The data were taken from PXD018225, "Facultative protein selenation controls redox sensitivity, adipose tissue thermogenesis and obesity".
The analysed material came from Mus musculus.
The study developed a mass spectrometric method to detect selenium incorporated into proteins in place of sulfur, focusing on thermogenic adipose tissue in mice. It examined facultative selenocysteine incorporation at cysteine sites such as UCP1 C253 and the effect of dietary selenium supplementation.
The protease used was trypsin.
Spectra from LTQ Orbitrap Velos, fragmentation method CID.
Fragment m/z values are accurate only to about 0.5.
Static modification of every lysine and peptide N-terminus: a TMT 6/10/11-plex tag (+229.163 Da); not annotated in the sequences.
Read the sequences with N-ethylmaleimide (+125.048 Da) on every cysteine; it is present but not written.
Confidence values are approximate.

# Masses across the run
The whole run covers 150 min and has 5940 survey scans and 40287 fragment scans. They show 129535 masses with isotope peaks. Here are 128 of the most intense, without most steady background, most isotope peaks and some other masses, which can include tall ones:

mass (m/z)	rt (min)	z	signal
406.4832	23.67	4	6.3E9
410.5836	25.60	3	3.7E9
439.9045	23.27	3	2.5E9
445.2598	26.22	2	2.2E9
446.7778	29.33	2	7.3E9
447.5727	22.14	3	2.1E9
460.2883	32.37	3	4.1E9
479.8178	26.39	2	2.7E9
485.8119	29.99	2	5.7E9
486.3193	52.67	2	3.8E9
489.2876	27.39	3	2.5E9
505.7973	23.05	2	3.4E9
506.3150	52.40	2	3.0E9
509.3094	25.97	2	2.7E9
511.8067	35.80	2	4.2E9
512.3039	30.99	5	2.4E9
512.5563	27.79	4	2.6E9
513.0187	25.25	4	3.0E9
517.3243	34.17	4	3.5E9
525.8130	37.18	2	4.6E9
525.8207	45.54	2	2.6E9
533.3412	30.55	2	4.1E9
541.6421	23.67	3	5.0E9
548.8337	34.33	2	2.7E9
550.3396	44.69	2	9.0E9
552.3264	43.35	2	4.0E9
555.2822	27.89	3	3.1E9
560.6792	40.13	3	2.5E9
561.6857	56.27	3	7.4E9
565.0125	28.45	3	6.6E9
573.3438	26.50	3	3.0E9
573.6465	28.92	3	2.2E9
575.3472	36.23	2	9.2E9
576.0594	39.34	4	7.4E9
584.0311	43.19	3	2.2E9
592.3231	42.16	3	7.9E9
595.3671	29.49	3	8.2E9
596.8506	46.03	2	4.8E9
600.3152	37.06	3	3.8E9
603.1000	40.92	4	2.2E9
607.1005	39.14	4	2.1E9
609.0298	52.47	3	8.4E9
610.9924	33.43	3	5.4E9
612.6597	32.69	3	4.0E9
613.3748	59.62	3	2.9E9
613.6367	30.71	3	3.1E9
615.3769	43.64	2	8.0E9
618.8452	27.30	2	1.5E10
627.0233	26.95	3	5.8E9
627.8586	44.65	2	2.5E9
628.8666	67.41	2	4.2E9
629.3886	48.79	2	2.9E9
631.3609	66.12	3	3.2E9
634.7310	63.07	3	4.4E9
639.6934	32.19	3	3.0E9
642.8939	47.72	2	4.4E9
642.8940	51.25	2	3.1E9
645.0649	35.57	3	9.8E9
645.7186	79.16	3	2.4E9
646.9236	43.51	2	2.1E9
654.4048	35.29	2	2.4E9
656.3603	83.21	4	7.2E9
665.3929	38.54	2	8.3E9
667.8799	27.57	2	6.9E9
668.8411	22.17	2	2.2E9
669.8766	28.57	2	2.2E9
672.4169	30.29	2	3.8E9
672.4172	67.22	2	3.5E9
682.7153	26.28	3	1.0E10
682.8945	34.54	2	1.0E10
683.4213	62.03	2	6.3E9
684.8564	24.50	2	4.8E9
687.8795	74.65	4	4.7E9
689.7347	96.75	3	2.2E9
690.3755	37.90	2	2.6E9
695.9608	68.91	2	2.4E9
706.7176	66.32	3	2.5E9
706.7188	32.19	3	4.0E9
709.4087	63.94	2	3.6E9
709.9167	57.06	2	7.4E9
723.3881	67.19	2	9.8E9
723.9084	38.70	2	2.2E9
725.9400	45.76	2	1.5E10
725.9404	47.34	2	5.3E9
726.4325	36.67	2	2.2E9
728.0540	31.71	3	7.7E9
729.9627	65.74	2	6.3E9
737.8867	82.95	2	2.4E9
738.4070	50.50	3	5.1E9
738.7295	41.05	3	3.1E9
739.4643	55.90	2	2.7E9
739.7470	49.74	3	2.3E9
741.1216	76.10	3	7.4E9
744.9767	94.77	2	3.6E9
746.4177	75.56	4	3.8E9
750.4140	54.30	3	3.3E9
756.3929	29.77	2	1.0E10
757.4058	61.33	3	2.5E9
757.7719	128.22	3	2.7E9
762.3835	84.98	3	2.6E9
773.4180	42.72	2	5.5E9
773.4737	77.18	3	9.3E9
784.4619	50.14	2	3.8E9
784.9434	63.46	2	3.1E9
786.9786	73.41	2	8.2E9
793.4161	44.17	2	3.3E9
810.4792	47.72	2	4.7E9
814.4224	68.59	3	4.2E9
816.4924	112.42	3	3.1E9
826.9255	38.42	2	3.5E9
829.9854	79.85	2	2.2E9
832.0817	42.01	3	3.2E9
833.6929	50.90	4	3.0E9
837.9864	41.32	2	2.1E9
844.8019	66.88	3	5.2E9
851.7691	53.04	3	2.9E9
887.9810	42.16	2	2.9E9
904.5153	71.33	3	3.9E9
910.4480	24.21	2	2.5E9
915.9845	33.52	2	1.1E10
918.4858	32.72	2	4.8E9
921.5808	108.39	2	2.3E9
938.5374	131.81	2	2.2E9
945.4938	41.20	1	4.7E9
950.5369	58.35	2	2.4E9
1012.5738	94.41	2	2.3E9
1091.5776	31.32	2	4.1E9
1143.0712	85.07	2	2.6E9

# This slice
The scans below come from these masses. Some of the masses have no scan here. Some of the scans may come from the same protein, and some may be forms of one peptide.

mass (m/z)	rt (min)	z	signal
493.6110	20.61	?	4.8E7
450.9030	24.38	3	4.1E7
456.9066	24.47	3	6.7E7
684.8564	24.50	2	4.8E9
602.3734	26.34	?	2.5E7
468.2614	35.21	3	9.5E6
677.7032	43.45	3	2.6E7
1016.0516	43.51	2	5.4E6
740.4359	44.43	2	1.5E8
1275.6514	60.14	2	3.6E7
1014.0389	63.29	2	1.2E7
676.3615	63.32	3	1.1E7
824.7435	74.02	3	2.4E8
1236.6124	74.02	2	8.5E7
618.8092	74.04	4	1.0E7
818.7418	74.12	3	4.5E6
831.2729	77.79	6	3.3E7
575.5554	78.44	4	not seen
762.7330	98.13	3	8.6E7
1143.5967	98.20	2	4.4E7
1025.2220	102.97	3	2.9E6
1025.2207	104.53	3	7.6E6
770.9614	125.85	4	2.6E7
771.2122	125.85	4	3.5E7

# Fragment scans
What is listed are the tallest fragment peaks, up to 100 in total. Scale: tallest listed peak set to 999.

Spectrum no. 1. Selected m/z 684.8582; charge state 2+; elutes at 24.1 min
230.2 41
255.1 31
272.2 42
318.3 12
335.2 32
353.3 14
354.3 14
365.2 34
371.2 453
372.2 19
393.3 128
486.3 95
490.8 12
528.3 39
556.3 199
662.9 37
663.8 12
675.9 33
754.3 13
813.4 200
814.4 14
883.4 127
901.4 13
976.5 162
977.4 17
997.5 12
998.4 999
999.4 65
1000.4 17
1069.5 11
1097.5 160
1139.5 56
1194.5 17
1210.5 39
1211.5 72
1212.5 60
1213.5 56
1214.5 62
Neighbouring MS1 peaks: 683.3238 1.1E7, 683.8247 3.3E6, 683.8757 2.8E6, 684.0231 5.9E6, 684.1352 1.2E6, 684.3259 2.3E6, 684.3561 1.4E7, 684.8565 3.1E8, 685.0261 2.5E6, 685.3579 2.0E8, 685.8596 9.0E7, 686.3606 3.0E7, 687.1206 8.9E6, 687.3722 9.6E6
Sequence: YYPTEDVPR (0.99)
Fragment annotation:
* 255.1 = y2-NH3+
* 272.2 = y2+
* 353.3 = y3-H2O+
* 365.2 = a1+
* 371.2 = y3+
* 372.2 = y3+ isotope
* 393.3 = b1+
* 486.3 = y4+
* 528.3 = a2+
* 556.3 = b2+
* 675.9 = precursor-H2O++
* 813.4 = y7+
* 814.4 = y7+ isotope
* 883.4 = b5+
* 976.5 = y8+
* 977.4 = y8+ isotope
* 998.4 = b6+
* 999.4 = b6+ isotope
* 1097.5 = b7+
* 1194.5 = b8+

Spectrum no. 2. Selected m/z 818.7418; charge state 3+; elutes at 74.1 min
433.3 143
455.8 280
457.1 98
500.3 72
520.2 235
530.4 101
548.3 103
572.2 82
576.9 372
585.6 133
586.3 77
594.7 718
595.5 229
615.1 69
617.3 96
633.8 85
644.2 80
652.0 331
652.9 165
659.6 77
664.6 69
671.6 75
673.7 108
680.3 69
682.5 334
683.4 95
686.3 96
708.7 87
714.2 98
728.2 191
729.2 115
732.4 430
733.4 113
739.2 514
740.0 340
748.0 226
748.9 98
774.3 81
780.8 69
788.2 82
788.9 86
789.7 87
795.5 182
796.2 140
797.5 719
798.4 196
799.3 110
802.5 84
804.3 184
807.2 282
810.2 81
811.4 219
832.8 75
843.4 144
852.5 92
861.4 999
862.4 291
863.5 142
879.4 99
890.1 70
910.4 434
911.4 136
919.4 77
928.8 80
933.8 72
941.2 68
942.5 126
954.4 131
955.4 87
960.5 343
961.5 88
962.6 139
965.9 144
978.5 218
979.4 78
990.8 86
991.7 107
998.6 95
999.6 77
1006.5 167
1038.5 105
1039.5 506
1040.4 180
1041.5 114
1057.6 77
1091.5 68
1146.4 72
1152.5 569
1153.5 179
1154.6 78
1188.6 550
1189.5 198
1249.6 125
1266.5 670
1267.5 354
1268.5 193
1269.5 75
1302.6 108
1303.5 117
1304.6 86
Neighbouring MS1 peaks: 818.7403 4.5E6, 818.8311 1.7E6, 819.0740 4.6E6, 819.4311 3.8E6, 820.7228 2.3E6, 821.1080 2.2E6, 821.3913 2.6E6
Sequence: YDATMVEINPMVEDS[-18.0106]DGK (0.45); or YDATMVEINPMVEDSD[-18.0106]GK (0.35); or YDATMVEINPMVED[-18.0106]SDGK (0.10)
These differ only in where the modification sits.
Fragment annotation (first sequence):
* 433.3 = y2+
* 548.3 = y3+
* 576.9 = b8++
* 594.7 = y9++
* 617.3 = y4+
* 633.8 = b9++
* 652.0 = y10++
* 680.3 = b4+
* 682.5 = b10++
* 732.4 = y5+
* 733.4 = y5+ isotope
* 748.0 = b11++
* 797.5 = b12++
* 811.4 = b5+
* 843.4 = y6-H2O+
* 861.4 = y6+
* 862.4 = y6+ isotope
* 910.4 = b6+
* 911.4 = b6+ isotope
* 919.4 = b14++
* 960.5 = y7+
* 961.5 = y7+ isotope
* 1039.5 = b7+
* 1040.4 = b7+ isotope
* 1091.5 = y8+
* 1152.5 = b8+
* 1153.5 = b8+ isotope
* 1188.6 = y9+
* 1189.5 = y9+ isotope
* 1266.5 = b9+
* 1267.5 = b9+ isotope
* 1302.6 = y10+

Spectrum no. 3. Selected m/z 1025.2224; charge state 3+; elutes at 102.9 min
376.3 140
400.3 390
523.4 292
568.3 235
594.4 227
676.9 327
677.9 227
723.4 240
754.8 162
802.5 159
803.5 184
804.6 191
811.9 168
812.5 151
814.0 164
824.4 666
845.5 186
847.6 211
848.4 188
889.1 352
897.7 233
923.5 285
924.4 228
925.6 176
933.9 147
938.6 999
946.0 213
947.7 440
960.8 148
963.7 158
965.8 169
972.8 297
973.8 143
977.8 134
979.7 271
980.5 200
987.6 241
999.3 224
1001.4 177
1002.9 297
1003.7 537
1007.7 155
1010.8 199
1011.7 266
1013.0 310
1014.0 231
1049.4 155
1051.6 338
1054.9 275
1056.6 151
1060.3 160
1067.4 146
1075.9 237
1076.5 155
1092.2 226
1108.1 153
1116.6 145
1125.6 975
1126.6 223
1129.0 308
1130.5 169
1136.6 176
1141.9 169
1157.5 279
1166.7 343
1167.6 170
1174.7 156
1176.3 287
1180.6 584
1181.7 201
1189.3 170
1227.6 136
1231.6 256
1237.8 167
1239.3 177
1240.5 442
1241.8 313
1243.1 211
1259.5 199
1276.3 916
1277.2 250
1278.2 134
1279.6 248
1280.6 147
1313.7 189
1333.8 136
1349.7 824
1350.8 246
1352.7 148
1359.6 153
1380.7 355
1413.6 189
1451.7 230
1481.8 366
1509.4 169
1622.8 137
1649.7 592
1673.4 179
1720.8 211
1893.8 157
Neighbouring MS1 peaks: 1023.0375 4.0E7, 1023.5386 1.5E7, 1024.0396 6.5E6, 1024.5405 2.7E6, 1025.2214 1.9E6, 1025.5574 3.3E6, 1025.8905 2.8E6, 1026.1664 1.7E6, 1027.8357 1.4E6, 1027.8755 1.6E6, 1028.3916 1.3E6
Sequence: LHGGTPANFLDVGGGATVQ[+0.9840]QVTEAFK (0.90); or LHGGTPANFLDVGGGATVQQ[+0.9840]VTEAFK (0.10)
These differ only in where the modification sits.
Fragment annotation (first sequence):
* 376.3 = y1+
* 523.4 = y2+
* 594.4 = y3+ or b4+
* 676.9 = b11++
* 723.4 = y4+
* 754.8 = b13++ or y12++
* 811.9 = y14++ or b15++
* 824.4 = y5+
* 847.6 = b16++
* 889.1 = b17-H2O++
* 923.5 = y6+
* 938.6 = b18-H2O++
* 947.7 = b18++
* 1051.6 = y7+
* 1076.5 = b20++
* 1116.6 = b21-H2O++
* 1125.6 = b21++
* 1141.9 = y20++
* 1176.3 = b22++
* 1180.6 = y8+
* 1181.7 = y8+ isotope
* 1231.6 = b23-H2O++ or y22-H2O++
* 1237.8 = b10+
* 1240.5 = y22++ or b23++
* 1276.3 = b24++
* 1279.6 = y9+
* 1280.6 = y9+ isotope
* 1349.7 = b25++
* 1352.7 = b11+
* 1380.7 = y10+
* 1451.7 = b12+ or y11+
* 1622.8 = b15+ or y14+

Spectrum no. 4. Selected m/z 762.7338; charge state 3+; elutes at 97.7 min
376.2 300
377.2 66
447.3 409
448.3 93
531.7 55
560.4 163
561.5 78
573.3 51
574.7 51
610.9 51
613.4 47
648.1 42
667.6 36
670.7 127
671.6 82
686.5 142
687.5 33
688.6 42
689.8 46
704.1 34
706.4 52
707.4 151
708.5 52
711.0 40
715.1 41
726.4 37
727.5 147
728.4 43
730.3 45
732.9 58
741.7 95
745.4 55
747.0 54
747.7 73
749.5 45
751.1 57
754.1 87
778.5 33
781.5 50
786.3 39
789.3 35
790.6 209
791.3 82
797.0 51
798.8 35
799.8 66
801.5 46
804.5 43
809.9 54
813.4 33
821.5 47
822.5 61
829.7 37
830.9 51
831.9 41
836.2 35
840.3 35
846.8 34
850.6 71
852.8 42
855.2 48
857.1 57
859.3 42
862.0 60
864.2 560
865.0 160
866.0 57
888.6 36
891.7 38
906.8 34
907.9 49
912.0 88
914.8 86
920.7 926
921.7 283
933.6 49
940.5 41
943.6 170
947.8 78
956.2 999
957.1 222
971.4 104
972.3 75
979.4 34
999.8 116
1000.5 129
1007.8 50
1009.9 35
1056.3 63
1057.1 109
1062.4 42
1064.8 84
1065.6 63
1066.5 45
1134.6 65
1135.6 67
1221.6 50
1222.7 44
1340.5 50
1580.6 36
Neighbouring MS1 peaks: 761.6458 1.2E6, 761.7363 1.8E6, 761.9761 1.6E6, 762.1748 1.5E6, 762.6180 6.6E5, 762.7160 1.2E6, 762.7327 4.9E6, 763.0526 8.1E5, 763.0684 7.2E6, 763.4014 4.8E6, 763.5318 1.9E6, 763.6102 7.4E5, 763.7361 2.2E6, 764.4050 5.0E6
Sequence: TELLGCYSDQDFLAK (0.90)
Fragment annotation:
* 376.2 = y1+
* 377.2 = y1+ isotope
* 447.3 = y2+
* 448.3 = y2+ isotope
* 560.4 = y3+
* 561.5 = y3+ isotope
* 573.3 = b3+
* 686.5 = b4+
* 687.5 = b4+ isotope
* 707.4 = y4+
* 708.5 = y4+ isotope
* 790.6 = b11++
* 804.5 = y5-H2O+
* 822.5 = y5+
* 864.2 = b12++
* 920.7 = b13++
* 943.6 = a6+
* 956.2 = b14++
* 971.4 = b6+
* 972.3 = b6+ isotope
* 1221.6 = b8+
* 1222.7 = b8+ isotope

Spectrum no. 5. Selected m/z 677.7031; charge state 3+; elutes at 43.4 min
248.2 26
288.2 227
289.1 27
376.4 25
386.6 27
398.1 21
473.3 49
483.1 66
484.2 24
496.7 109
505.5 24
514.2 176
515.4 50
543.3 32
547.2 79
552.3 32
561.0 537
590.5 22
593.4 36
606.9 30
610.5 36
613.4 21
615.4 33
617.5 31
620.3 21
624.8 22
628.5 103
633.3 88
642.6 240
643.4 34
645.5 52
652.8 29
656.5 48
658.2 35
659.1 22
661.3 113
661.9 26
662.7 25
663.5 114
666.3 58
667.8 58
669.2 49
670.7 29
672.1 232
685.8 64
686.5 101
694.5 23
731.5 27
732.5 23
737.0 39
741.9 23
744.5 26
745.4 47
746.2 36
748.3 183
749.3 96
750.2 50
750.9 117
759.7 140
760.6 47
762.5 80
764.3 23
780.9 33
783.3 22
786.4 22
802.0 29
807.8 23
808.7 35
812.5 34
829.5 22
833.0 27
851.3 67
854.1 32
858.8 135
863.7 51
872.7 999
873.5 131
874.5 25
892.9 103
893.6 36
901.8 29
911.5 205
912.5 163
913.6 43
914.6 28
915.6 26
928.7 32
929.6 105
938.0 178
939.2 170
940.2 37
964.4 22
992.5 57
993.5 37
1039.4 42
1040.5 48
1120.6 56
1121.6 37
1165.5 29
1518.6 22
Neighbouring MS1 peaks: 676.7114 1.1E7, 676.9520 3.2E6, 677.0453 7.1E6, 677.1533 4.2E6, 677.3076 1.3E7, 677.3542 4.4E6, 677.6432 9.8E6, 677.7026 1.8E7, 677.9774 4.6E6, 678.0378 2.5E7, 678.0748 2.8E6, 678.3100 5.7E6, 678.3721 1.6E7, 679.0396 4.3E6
Sequence: RTLATGYQYSFPELR (0.99)
Fragment annotation:
* 288.2 = y2+
* 496.7 = b7++
* 514.2 = y4+
* 515.4 = y4+ isotope
* 561.0 = b8++
* 633.3 = b9-H2O++
* 642.6 = b9++
* 661.3 = y5+
* 748.3 = y6+
* 749.3 = y6+ isotope
* 750.9 = b11-NH3++ or b11-H2O++
* 759.7 = b11++
* 829.5 = b6+
* 872.7 = b13++
* 911.5 = y7+
* 992.5 = b7+
* 993.5 = b7+ isotope
* 1039.4 = y8+
* 1120.6 = b8+
* 1121.6 = b8+ isotope

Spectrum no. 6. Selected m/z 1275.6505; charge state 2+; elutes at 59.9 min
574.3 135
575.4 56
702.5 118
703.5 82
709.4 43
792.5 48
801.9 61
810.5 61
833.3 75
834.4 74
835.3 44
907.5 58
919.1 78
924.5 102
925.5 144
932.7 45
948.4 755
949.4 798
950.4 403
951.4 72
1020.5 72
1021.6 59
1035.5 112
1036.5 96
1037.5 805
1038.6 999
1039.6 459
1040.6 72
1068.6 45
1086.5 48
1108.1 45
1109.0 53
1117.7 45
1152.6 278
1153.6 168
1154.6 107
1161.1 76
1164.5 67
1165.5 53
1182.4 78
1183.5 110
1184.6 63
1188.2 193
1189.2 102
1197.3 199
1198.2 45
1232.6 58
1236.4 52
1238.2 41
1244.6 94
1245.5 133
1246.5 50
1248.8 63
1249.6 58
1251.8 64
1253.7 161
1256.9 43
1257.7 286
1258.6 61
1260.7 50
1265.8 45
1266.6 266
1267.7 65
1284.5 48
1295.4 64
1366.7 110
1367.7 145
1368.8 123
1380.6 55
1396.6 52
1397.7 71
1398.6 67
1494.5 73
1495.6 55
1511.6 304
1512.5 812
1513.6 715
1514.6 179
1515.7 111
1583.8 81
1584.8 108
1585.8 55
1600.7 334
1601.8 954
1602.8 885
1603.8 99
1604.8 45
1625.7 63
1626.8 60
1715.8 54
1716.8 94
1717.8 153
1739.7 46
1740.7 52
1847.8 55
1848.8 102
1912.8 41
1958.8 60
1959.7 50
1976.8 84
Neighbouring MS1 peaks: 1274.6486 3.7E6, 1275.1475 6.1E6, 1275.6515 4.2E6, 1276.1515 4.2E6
Sequence: unknown

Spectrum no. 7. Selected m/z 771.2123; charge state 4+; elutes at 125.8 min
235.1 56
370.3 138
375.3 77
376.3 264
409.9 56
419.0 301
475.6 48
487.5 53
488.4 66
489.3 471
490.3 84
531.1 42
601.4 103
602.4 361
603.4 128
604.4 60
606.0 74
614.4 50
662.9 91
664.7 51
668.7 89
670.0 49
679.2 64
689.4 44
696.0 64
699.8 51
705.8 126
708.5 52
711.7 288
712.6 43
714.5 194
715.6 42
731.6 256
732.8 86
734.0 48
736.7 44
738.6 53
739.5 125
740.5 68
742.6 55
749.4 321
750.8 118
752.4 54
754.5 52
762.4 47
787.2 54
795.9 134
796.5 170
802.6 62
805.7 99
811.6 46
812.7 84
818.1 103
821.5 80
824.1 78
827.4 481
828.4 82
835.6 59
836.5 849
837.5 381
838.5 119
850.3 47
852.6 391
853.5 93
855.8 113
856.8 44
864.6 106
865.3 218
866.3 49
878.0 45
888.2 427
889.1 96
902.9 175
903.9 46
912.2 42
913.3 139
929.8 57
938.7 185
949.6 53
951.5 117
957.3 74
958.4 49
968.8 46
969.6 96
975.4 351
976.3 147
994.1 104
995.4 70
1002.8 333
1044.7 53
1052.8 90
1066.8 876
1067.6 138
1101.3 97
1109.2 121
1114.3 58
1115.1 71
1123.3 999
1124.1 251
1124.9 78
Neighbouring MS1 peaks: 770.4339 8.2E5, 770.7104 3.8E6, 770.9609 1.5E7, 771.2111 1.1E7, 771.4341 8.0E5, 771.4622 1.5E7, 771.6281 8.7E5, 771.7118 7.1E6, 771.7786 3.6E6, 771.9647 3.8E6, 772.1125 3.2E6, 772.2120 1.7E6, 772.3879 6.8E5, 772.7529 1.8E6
Sequence: GSLNINEFKELATQQLPHLLK picked at isotope +1 (0.99)
Fragment annotation:
* 370.3 = y4++
* 376.3 = y1+
* 419.0 = y5++
* 489.3 = y2+
* 490.3 = y2+ isotope
* 601.4 = b4+
* 602.4 = y3+
* 603.4 = y3+ isotope
* 689.4 = y10++
* 714.5 = b5+
* 715.6 = b5+ isotope
* 731.6 = b9++
* 739.5 = y4+
* 740.5 = y4+ isotope
* 795.9 = b10++
* 827.4 = b18+++ or y17+++
* 836.5 = y5+
* 837.5 = y5+ isotope
* 852.6 = b11++
* 888.2 = b12++
* 938.7 = b13++
* 949.6 = y6+
* 1002.8 = b14++
* 1066.8 = b15++
* 1123.3 = b16++

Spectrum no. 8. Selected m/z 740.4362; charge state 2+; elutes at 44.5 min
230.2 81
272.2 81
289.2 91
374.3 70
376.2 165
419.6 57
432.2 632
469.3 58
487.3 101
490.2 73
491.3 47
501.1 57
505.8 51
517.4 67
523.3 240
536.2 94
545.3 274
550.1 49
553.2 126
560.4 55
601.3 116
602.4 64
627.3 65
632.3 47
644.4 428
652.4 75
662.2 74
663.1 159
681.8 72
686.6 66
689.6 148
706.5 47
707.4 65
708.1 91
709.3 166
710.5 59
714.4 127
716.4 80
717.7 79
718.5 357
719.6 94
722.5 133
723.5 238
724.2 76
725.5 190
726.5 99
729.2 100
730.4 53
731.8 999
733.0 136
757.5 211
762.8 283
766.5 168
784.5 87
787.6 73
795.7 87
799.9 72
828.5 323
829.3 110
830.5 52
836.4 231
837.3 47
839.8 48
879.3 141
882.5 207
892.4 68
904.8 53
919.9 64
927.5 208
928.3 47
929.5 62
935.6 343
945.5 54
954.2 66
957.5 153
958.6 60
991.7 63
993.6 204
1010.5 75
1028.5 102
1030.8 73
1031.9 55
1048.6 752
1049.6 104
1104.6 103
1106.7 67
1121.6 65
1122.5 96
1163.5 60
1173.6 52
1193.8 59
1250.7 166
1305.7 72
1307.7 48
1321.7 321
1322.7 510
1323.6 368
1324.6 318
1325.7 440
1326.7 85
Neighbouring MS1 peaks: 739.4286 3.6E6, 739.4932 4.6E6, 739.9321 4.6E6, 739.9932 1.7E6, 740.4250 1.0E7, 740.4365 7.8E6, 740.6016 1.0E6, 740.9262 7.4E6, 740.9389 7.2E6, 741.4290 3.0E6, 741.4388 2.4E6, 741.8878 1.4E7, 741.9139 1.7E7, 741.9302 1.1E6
Sequence: GSLNINEFK (0.99)
Fragment annotation:
* 374.3 = b2+
* 376.2 = y1+
* 469.3 = b3-H2O+
* 487.3 = b3+
* 523.3 = y2+
* 601.3 = b4+
* 652.4 = y3+
* 714.4 = b5+
* 731.8 = precursor-H2O++
* 766.5 = y4+
* 828.5 = b6+
* 829.3 = b6+ isotope
* 957.5 = b7+
* 958.6 = b7+ isotope
* 993.6 = y6+
* 1104.6 = b8+
* 1106.7 = y7+
* 1193.8 = y8+

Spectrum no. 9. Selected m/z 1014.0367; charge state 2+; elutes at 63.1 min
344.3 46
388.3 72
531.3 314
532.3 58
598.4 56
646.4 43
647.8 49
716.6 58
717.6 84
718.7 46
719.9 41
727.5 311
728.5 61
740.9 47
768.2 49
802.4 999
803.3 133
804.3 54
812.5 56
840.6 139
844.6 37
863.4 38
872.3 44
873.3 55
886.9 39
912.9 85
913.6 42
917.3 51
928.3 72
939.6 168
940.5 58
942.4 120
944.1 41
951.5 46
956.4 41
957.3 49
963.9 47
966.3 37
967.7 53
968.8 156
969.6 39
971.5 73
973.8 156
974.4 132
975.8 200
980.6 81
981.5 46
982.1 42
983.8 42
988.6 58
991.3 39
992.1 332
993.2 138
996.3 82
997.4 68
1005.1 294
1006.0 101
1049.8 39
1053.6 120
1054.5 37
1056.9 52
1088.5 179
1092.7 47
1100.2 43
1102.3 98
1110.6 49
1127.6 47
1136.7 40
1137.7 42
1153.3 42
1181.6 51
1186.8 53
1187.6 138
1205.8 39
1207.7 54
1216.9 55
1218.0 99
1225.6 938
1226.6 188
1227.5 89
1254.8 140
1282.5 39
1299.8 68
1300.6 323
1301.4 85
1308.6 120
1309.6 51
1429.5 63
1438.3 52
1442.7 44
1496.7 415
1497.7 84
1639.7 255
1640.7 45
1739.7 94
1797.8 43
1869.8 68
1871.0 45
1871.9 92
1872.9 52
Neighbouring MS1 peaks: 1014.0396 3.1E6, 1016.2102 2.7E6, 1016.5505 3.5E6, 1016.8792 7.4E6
Sequence: GTPLELVNGDGVDNEIR (0.99)
Fragment annotation:
* 388.3 = b2+
* 531.3 = y4+
* 532.3 = y4+ isotope
* 598.4 = b4+
* 646.4 = y5+
* 727.5 = b5+
* 728.5 = b5+ isotope
* 802.4 = y7+
* 803.3 = y7+ isotope
* 812.5 = a6+
* 840.6 = b6+
* 917.3 = y8+
* 939.6 = b7+
* 940.5 = b7+ isotope
* 956.4 = y9-H2O+
* 974.4 = y9+
* 1005.1 = precursor-H2O++
* 1053.6 = b8+
* 1054.5 = b8+ isotope
* 1088.5 = y10+
* 1092.7 = b9-H2O+
* 1110.6 = b9+
* 1187.6 = y11+
* 1207.7 = b10-H2O+
* 1225.6 = b10+
* 1226.6 = b10+ isotope
* 1254.8 = a11+
* 1300.6 = y12+
* 1301.4 = y12+ isotope
* 1496.7 = b13+
* 1497.7 = b13+ isotope
* 1639.7 = y15+
* 1640.7 = y15+ isotope
* 1739.7 = b15+

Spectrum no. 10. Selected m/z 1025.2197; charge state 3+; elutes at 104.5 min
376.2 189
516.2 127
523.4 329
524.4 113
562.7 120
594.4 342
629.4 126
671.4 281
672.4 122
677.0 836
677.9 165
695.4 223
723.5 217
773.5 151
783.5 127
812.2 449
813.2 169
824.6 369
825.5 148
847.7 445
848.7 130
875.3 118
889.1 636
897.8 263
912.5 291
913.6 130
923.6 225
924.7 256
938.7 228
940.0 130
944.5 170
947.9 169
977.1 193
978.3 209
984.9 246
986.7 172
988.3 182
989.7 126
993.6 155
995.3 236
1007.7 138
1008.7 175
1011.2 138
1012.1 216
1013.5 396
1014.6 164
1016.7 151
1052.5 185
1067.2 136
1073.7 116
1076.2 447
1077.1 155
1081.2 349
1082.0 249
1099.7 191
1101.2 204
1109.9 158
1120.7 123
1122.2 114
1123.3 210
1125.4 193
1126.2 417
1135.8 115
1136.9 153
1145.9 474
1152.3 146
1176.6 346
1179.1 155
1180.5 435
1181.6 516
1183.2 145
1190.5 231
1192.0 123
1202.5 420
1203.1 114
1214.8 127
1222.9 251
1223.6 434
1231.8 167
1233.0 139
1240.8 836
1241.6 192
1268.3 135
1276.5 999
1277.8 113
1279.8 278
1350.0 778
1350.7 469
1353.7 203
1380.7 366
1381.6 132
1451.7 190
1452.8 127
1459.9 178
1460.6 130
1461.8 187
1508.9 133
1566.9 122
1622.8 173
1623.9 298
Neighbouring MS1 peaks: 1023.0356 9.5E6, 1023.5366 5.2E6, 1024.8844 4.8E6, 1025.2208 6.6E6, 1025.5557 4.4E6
Same precursor as scan 3, but 2 min later. A modification may sit on another residue here, which would move the fragments between the two sites. The peaks in common include that scan's y1+, y2+, y4+, y5+, y6+, y8+, y9+ and y10+.
Sequence: LHGGTPANFLDVGGGATVQQ[+0.9840]VTEAFK (0.75); or LHGGTPANFLDVGGGATVQ[+0.9840]QVTEAFK (0.25)
These differ only in where the modification sits.
Fragment annotation (first sequence):
* 376.2 = y1+
* 523.4 = y2+
* 524.4 = y2+ isotope
* 594.4 = y3+ or b4+
* 677.0 = b11++
* 695.4 = b5+
* 723.5 = y4+
* 783.5 = y13++ or b14++
* 812.2 = y14++ or b15++
* 824.6 = y5+
* 825.5 = y5+ isotope
* 847.7 = b16++
* 889.1 = b17-H2O++
* 923.6 = y6+
* 938.7 = b18-H2O++
* 947.9 = b18++
* 1052.5 = y7+
* 1076.2 = b20++
* 1180.5 = y8+
* 1190.5 = y21++
* 1231.8 = b23-H2O++ or y22-H2O++
* 1240.8 = y22++ or b23++
* 1276.5 = b24++
* 1279.8 = y9+
* 1350.0 = b25++
* 1380.7 = y10+
* 1381.6 = y10+ isotope
* 1451.7 = y11+ or b12+
* 1508.9 = y12+ or b13+
* 1622.8 = y14+ or b15+

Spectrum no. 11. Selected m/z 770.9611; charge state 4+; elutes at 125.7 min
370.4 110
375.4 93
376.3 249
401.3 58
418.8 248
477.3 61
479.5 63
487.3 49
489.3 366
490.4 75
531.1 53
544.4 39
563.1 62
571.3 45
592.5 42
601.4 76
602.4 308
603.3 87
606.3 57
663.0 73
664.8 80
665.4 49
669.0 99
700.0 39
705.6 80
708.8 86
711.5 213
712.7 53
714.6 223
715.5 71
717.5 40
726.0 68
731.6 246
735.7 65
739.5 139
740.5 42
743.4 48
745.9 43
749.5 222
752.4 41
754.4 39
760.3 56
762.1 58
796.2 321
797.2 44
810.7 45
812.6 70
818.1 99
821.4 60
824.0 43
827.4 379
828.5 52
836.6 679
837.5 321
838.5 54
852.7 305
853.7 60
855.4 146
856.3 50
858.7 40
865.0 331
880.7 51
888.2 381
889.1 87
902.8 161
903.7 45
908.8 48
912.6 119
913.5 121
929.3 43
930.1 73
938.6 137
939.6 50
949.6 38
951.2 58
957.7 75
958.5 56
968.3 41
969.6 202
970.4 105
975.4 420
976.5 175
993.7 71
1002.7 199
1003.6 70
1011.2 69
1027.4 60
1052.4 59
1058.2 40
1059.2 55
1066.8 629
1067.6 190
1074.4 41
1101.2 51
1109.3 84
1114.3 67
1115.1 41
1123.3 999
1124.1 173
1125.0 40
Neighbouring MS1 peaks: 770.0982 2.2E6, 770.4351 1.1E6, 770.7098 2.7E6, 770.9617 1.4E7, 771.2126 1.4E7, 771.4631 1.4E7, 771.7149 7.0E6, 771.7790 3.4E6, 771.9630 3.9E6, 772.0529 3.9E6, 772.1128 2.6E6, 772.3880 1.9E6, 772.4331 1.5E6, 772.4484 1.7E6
Against scan 8, the neutral mass is about 1600.96 Da heavier. Recurring here: scan 8's b3+, b4+ and y1+.
Sequence: GSLNINEFKELATQQLPHLLK (0.99)
Fragment annotation:
* 370.4 = y4++
* 376.3 = y1+
* 418.8 = y5++
* 487.3 = b3+
* 489.3 = y2+
* 490.4 = y2+ isotope
* 601.4 = b4+
* 602.4 = y3+
* 603.3 = y3+ isotope
* 731.6 = b9++
* 739.5 = y4+
* 740.5 = y4+ isotope
* 796.2 = b10++
* 827.4 = b18+++ or y17+++
* 836.6 = y5+
* 837.5 = y5+ isotope
* 852.7 = b11++
* 865.0 = b19+++
* 888.2 = b12++
* 902.8 = b20+++
* 938.6 = b13++
* 949.6 = y6+
* 1002.7 = b14++
* 1066.8 = b15++
* 1123.3 = b16++

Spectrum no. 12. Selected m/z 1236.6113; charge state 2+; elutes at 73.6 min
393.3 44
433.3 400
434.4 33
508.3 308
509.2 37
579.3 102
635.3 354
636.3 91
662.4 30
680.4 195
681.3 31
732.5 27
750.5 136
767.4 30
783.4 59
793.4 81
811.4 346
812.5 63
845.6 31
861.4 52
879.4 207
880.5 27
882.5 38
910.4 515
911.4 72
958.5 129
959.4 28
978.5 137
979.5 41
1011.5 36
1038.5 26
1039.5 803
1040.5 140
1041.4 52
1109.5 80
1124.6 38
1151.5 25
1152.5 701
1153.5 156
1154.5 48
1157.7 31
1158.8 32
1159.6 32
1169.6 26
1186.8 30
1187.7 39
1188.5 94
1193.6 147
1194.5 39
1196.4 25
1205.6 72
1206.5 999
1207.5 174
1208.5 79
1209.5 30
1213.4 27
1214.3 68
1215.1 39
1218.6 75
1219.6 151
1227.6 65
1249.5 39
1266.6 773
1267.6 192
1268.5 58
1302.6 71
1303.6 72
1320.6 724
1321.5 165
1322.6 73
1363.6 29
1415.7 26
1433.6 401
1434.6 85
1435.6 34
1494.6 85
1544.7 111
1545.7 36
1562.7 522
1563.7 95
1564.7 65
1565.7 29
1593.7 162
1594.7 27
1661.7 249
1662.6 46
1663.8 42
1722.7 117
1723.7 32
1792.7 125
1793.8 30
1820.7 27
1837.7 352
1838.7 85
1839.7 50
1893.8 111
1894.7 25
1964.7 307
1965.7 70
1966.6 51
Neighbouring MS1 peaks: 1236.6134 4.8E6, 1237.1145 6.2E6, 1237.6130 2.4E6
Sequence: YDATMVEINPMVEDSDGK (0.99)
Fragment annotation:
* 433.3 = y2+
* 434.4 = y2+ isotope
* 508.3 = b2+
* 509.2 = b2+ isotope
* 579.3 = b3+
* 635.3 = y4+
* 636.3 = y4+ isotope
* 662.4 = b4-H2O+
* 680.4 = b4+
* 681.3 = b4+ isotope
* 750.5 = y5+
* 783.4 = a5+
* 793.4 = b5-H2O+
* 811.4 = b5+
* 812.5 = b5+ isotope
* 861.4 = y6-H2O+
* 879.4 = y6+
* 880.5 = y6+ isotope
* 882.5 = a6+
* 910.4 = b6+
* 911.4 = b6+ isotope
* 978.5 = y7+
* 979.5 = y7+ isotope
* 1011.5 = a7+
* 1039.5 = b7+
* 1040.5 = b7+ isotope
* 1109.5 = y8+
* 1124.6 = a8+
* 1152.5 = b8+
* 1153.5 = b8+ isotope
* 1188.5 = y9-H2O+
* 1206.5 = y9+
* 1207.5 = y9+ isotope
* 1227.6 = precursor-H2O++
* 1249.5 = b9-NH3+
* 1266.6 = b9+
* 1267.6 = b9+ isotope
* 1302.6 = y10-H2O+
* 1303.6 = y10-NH3+
* 1320.6 = y10+
* 1321.5 = y10+ isotope
* 1363.6 = b10+
* 1415.7 = y11-H2O+
* 1433.6 = y11+
* 1434.6 = y11+ isotope
* 1494.6 = b11+
* 1544.7 = y12-H2O+
* 1562.7 = y12+
* 1563.7 = y12+ isotope
* 1593.7 = b12+
* 1594.7 = b12+ isotope
* 1661.7 = y13+
* 1662.6 = y13+ isotope
* 1722.7 = b13+
* 1723.7 = b13+ isotope
* 1792.7 = y14+
* 1793.8 = y14+ isotope
* 1820.7 = b14-NH3+
* 1837.7 = b14+
* 1838.7 = b14+ isotope
* 1893.8 = y15+
* 1894.7 = y15+ isotope
* 1964.7 = y16+
* 1965.7 = y16+ isotope

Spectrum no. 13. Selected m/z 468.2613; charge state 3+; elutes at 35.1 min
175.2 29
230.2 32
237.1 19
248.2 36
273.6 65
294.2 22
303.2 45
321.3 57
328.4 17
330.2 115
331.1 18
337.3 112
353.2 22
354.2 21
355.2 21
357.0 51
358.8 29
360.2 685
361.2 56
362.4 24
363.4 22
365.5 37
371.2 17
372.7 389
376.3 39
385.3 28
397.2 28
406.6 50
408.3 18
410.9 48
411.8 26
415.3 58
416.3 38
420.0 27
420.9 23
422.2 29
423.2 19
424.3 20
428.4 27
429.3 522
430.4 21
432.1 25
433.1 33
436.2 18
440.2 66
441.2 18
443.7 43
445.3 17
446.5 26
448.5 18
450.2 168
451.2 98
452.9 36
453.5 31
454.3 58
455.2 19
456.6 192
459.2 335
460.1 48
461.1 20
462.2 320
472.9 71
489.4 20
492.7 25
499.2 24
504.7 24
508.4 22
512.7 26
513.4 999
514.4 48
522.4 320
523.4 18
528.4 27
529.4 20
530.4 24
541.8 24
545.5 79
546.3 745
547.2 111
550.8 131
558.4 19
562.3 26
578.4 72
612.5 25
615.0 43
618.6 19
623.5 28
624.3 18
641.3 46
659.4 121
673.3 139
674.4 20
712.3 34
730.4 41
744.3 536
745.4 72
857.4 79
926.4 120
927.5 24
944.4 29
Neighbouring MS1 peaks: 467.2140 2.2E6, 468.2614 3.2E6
Sequence: WEQALSVGQR (0.99)
Fragment annotation:
* 175.2 = y1+
* 303.2 = y2+
* 330.2 = y6++
* 337.3 = b3++
* 360.2 = y3+
* 361.2 = y3+ isotope
* 372.7 = b4++
* 429.3 = b5++
* 459.2 = y4+
* 460.1 = y4+ isotope
* 462.2 = precursor-H2O+++
* 513.4 = b7-H2O++
* 522.4 = b7++
* 546.3 = y5+
* 547.2 = y5+ isotope
* 550.8 = b8++
* 659.4 = y6+
* 673.3 = b3+
* 674.4 = b3+ isotope
* 730.4 = y7+
* 744.3 = b4+
* 745.4 = b4+ isotope
* 857.4 = b5+
* 926.4 = b6-H2O+
* 927.5 = b6-H2O+ isotope
* 944.4 = b6+

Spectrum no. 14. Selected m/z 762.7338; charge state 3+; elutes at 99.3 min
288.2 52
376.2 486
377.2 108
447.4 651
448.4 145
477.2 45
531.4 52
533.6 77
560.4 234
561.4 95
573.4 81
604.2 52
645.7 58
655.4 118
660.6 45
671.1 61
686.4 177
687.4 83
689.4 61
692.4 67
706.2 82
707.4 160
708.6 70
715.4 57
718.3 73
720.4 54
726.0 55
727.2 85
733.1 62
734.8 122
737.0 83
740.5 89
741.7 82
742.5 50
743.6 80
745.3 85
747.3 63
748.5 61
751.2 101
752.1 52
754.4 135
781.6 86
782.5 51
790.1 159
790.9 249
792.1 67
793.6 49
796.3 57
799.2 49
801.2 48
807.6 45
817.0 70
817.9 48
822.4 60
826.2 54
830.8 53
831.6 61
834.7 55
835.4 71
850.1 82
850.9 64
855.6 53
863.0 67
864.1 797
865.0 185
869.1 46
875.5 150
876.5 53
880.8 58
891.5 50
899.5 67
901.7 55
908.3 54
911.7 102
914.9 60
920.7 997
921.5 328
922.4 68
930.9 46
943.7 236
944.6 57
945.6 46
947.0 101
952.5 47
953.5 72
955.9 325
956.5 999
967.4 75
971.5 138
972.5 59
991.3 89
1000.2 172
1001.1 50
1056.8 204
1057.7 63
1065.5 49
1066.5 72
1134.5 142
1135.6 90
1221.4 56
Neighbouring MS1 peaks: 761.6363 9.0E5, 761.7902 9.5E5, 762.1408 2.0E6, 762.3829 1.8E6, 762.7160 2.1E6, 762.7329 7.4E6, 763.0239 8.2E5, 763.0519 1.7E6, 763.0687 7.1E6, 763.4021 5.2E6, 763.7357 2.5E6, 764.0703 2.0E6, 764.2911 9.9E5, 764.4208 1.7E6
The same precursor as scan 4, but 2 min later. The peaks in common include scan 4's b12++, b13++, b14++, y1+, y2+, y3+, y4+ and y5+.
Sequence: TELLGCYSDQDFLAK (0.99)
Fragment annotation:
* 376.2 = y1+
* 377.2 = y1+ isotope
* 447.4 = y2+
* 448.4 = y2+ isotope
* 560.4 = y3+
* 561.4 = y3+ isotope
* 573.4 = b3+
* 686.4 = b4+
* 687.4 = b4+ isotope
* 689.4 = y4-H2O+
* 707.4 = y4+
* 708.6 = y4+ isotope
* 743.6 = b5+
* 781.6 = b11-H2O++
* 790.9 = b11++
* 822.4 = y5+
* 864.1 = b12++
* 920.7 = b13++
* 947.0 = b14-H2O++
* 955.9 = b14++
* 971.5 = b6+
* 972.5 = b6+ isotope
* 1065.5 = y7+
* 1134.5 = b7+
* 1135.6 = b7+ isotope

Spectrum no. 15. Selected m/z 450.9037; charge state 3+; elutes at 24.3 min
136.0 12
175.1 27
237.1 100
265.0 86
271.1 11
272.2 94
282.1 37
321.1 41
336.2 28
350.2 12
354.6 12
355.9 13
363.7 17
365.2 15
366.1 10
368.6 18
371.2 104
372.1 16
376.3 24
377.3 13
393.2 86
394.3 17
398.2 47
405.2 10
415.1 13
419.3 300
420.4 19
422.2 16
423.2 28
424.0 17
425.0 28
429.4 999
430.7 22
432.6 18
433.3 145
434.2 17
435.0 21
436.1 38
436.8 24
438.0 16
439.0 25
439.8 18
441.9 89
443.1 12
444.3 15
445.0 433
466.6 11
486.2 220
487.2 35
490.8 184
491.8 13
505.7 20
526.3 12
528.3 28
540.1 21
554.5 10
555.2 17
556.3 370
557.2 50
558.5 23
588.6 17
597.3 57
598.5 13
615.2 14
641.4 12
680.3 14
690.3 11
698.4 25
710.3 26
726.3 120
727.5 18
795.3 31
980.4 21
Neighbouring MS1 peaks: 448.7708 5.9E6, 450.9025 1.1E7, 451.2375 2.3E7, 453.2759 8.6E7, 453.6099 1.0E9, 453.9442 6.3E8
Against scan 1, the neutral mass is about 18.01 Da lighter. Recurring here: that scan's b1+, b2+, y2+, y3+ and y4+. Moved by the same mass: that scan's b6+ to 980.4, y7+ to 795.3.
Sequence: YYPT[-18.0106]EDVPR (0.85); or YYPTE[-18.0106]DVPR (0.05)
These differ only in where the modification sits.
Fragment annotation (first sequence):
* 175.1 = y1+
* 272.2 = y2+
* 371.2 = y3+
* 372.1 = y3+ isotope
* 393.2 = b1+
* 394.3 = b1+ isotope
* 398.2 = y7++
* 433.3 = b5++
* 445.0 = precursor-H2O+++
* 486.2 = y4+
* 487.2 = y4+ isotope
* 490.8 = b6++
* 528.3 = a2+
* 556.3 = b2+
* 557.2 = b2+ isotope
* 597.3 = y5-H2O+
* 598.5 = y5-H2O+ isotope
* 698.4 = y6+
* 795.3 = y7+
* 980.4 = b6+

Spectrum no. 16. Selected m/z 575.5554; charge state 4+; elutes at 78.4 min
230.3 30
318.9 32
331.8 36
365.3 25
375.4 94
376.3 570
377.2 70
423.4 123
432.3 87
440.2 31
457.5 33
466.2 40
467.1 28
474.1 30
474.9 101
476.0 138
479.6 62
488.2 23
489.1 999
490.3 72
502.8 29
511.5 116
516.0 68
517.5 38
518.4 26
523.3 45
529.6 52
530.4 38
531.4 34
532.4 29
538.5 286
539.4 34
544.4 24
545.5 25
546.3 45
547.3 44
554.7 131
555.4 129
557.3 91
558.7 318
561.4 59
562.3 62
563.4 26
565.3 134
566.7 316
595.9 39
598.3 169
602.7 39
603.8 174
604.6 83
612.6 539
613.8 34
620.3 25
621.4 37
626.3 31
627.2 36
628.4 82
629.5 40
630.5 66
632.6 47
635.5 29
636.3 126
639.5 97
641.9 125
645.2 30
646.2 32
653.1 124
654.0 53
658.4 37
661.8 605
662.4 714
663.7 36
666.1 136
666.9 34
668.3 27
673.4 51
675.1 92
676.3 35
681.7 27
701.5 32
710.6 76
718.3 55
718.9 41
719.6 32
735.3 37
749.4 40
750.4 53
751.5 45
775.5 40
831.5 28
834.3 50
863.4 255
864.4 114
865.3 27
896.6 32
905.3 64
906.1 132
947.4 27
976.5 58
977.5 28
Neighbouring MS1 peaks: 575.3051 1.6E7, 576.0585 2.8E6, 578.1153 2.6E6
Sequence: MGFPSNIVDSAAENM[+15.9949]IK picked at isotope +1 (0.99)
Fragment annotation:
* 376.3 = y1+
* 377.2 = y1+ isotope
* 432.3 = b6++
* 476.0 = y6++
* 489.1 = y2+
* 511.5 = y7++
* 538.5 = b8++
* 554.7 = y8++
* 565.3 = b3+
* 612.6 = y9++
* 636.3 = y3+
* 639.5 = b10++
* 661.8 = y10++
* 666.1 = b11-H2O++
* 675.1 = b11++
* 749.4 = b5+
* 750.4 = y4+
* 863.4 = b6+
* 864.4 = b6+ isotope
* 976.5 = b7+
* 977.5 = b7+ isotope

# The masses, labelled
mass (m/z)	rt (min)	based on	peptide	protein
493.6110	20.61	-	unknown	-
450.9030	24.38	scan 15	YYPT[-18.0106]EDVPR (site uncertain)	Rpl6
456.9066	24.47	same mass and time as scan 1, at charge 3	YYPTEDVPR	Rpl6
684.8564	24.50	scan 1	YYPTEDVPR	Rpl6
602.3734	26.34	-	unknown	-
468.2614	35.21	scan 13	WEQALSVGQR	Miga2
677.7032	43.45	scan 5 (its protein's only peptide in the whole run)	RTLATGYQYSFPELR	Sdr39u1 (rests on one peptide)
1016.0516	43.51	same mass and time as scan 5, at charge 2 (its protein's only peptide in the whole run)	RTLATGYQYSFPELR	Sdr39u1 (rests on one peptide)
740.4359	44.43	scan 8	GSLNINEFK	S100a13
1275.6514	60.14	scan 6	unknown	-
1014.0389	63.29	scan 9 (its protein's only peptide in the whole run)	GTPLELVNGDGVDNEIR	Pi4kb (rests on one peptide)
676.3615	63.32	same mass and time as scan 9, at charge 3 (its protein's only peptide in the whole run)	GTPLELVNGDGVDNEIR	Pi4kb (rests on one peptide)
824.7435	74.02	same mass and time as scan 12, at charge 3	YDATMVEINPMVEDSDGK	Sucla2
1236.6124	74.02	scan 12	YDATMVEINPMVEDSDGK	Sucla2
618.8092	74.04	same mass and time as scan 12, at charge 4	YDATMVEINPMVEDSDGK	Sucla2
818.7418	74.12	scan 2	YDATMVEINPMVEDS[-18.0106]DGK (site uncertain)	Sucla2
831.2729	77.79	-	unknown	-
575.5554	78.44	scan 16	MGFPSNIVDSAAENM[+15.9949]IK picked at isotope +1	Sucla2
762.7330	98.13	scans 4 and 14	TELLGCYSDQDFLAK	Miga2
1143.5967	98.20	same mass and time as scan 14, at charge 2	TELLGCYSDQDFLAK	Miga2
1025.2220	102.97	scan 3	LHGGTPANFLDVGGGATVQ[+0.9840]QVTEAFK (site uncertain)	Sucla2
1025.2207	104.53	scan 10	LHGGTPANFLDVGGGATVQQ[+0.9840]VTEAFK (site uncertain)	Sucla2
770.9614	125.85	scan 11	GSLNINEFKELATQQLPHLLK	S100a13
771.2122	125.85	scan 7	GSLNINEFKELATQQLPHLLK picked at isotope +1	S100a13

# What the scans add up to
- Scans 2, 3, 10, 12 and 16: 3 peptides of Succinate--CoA ligase [ADP-forming] subunit beta, mitochondrial (Sucla2, Q9Z2I9). These scans cover residues 226-242, 250-267 and 337-362 of its 463 residues.
- Scans 4, 13 and 14: 2 peptides of Mitoguardin 2 (Miga2, Q8BK03). These scans cover residues 191-200 and 338-352 of its 593 residues.
- Scans 7, 8 and 11: 2 peptides of Protein S100-A13 (S100a13, P97352). These scans cover residues 31-51 of its 98 residues.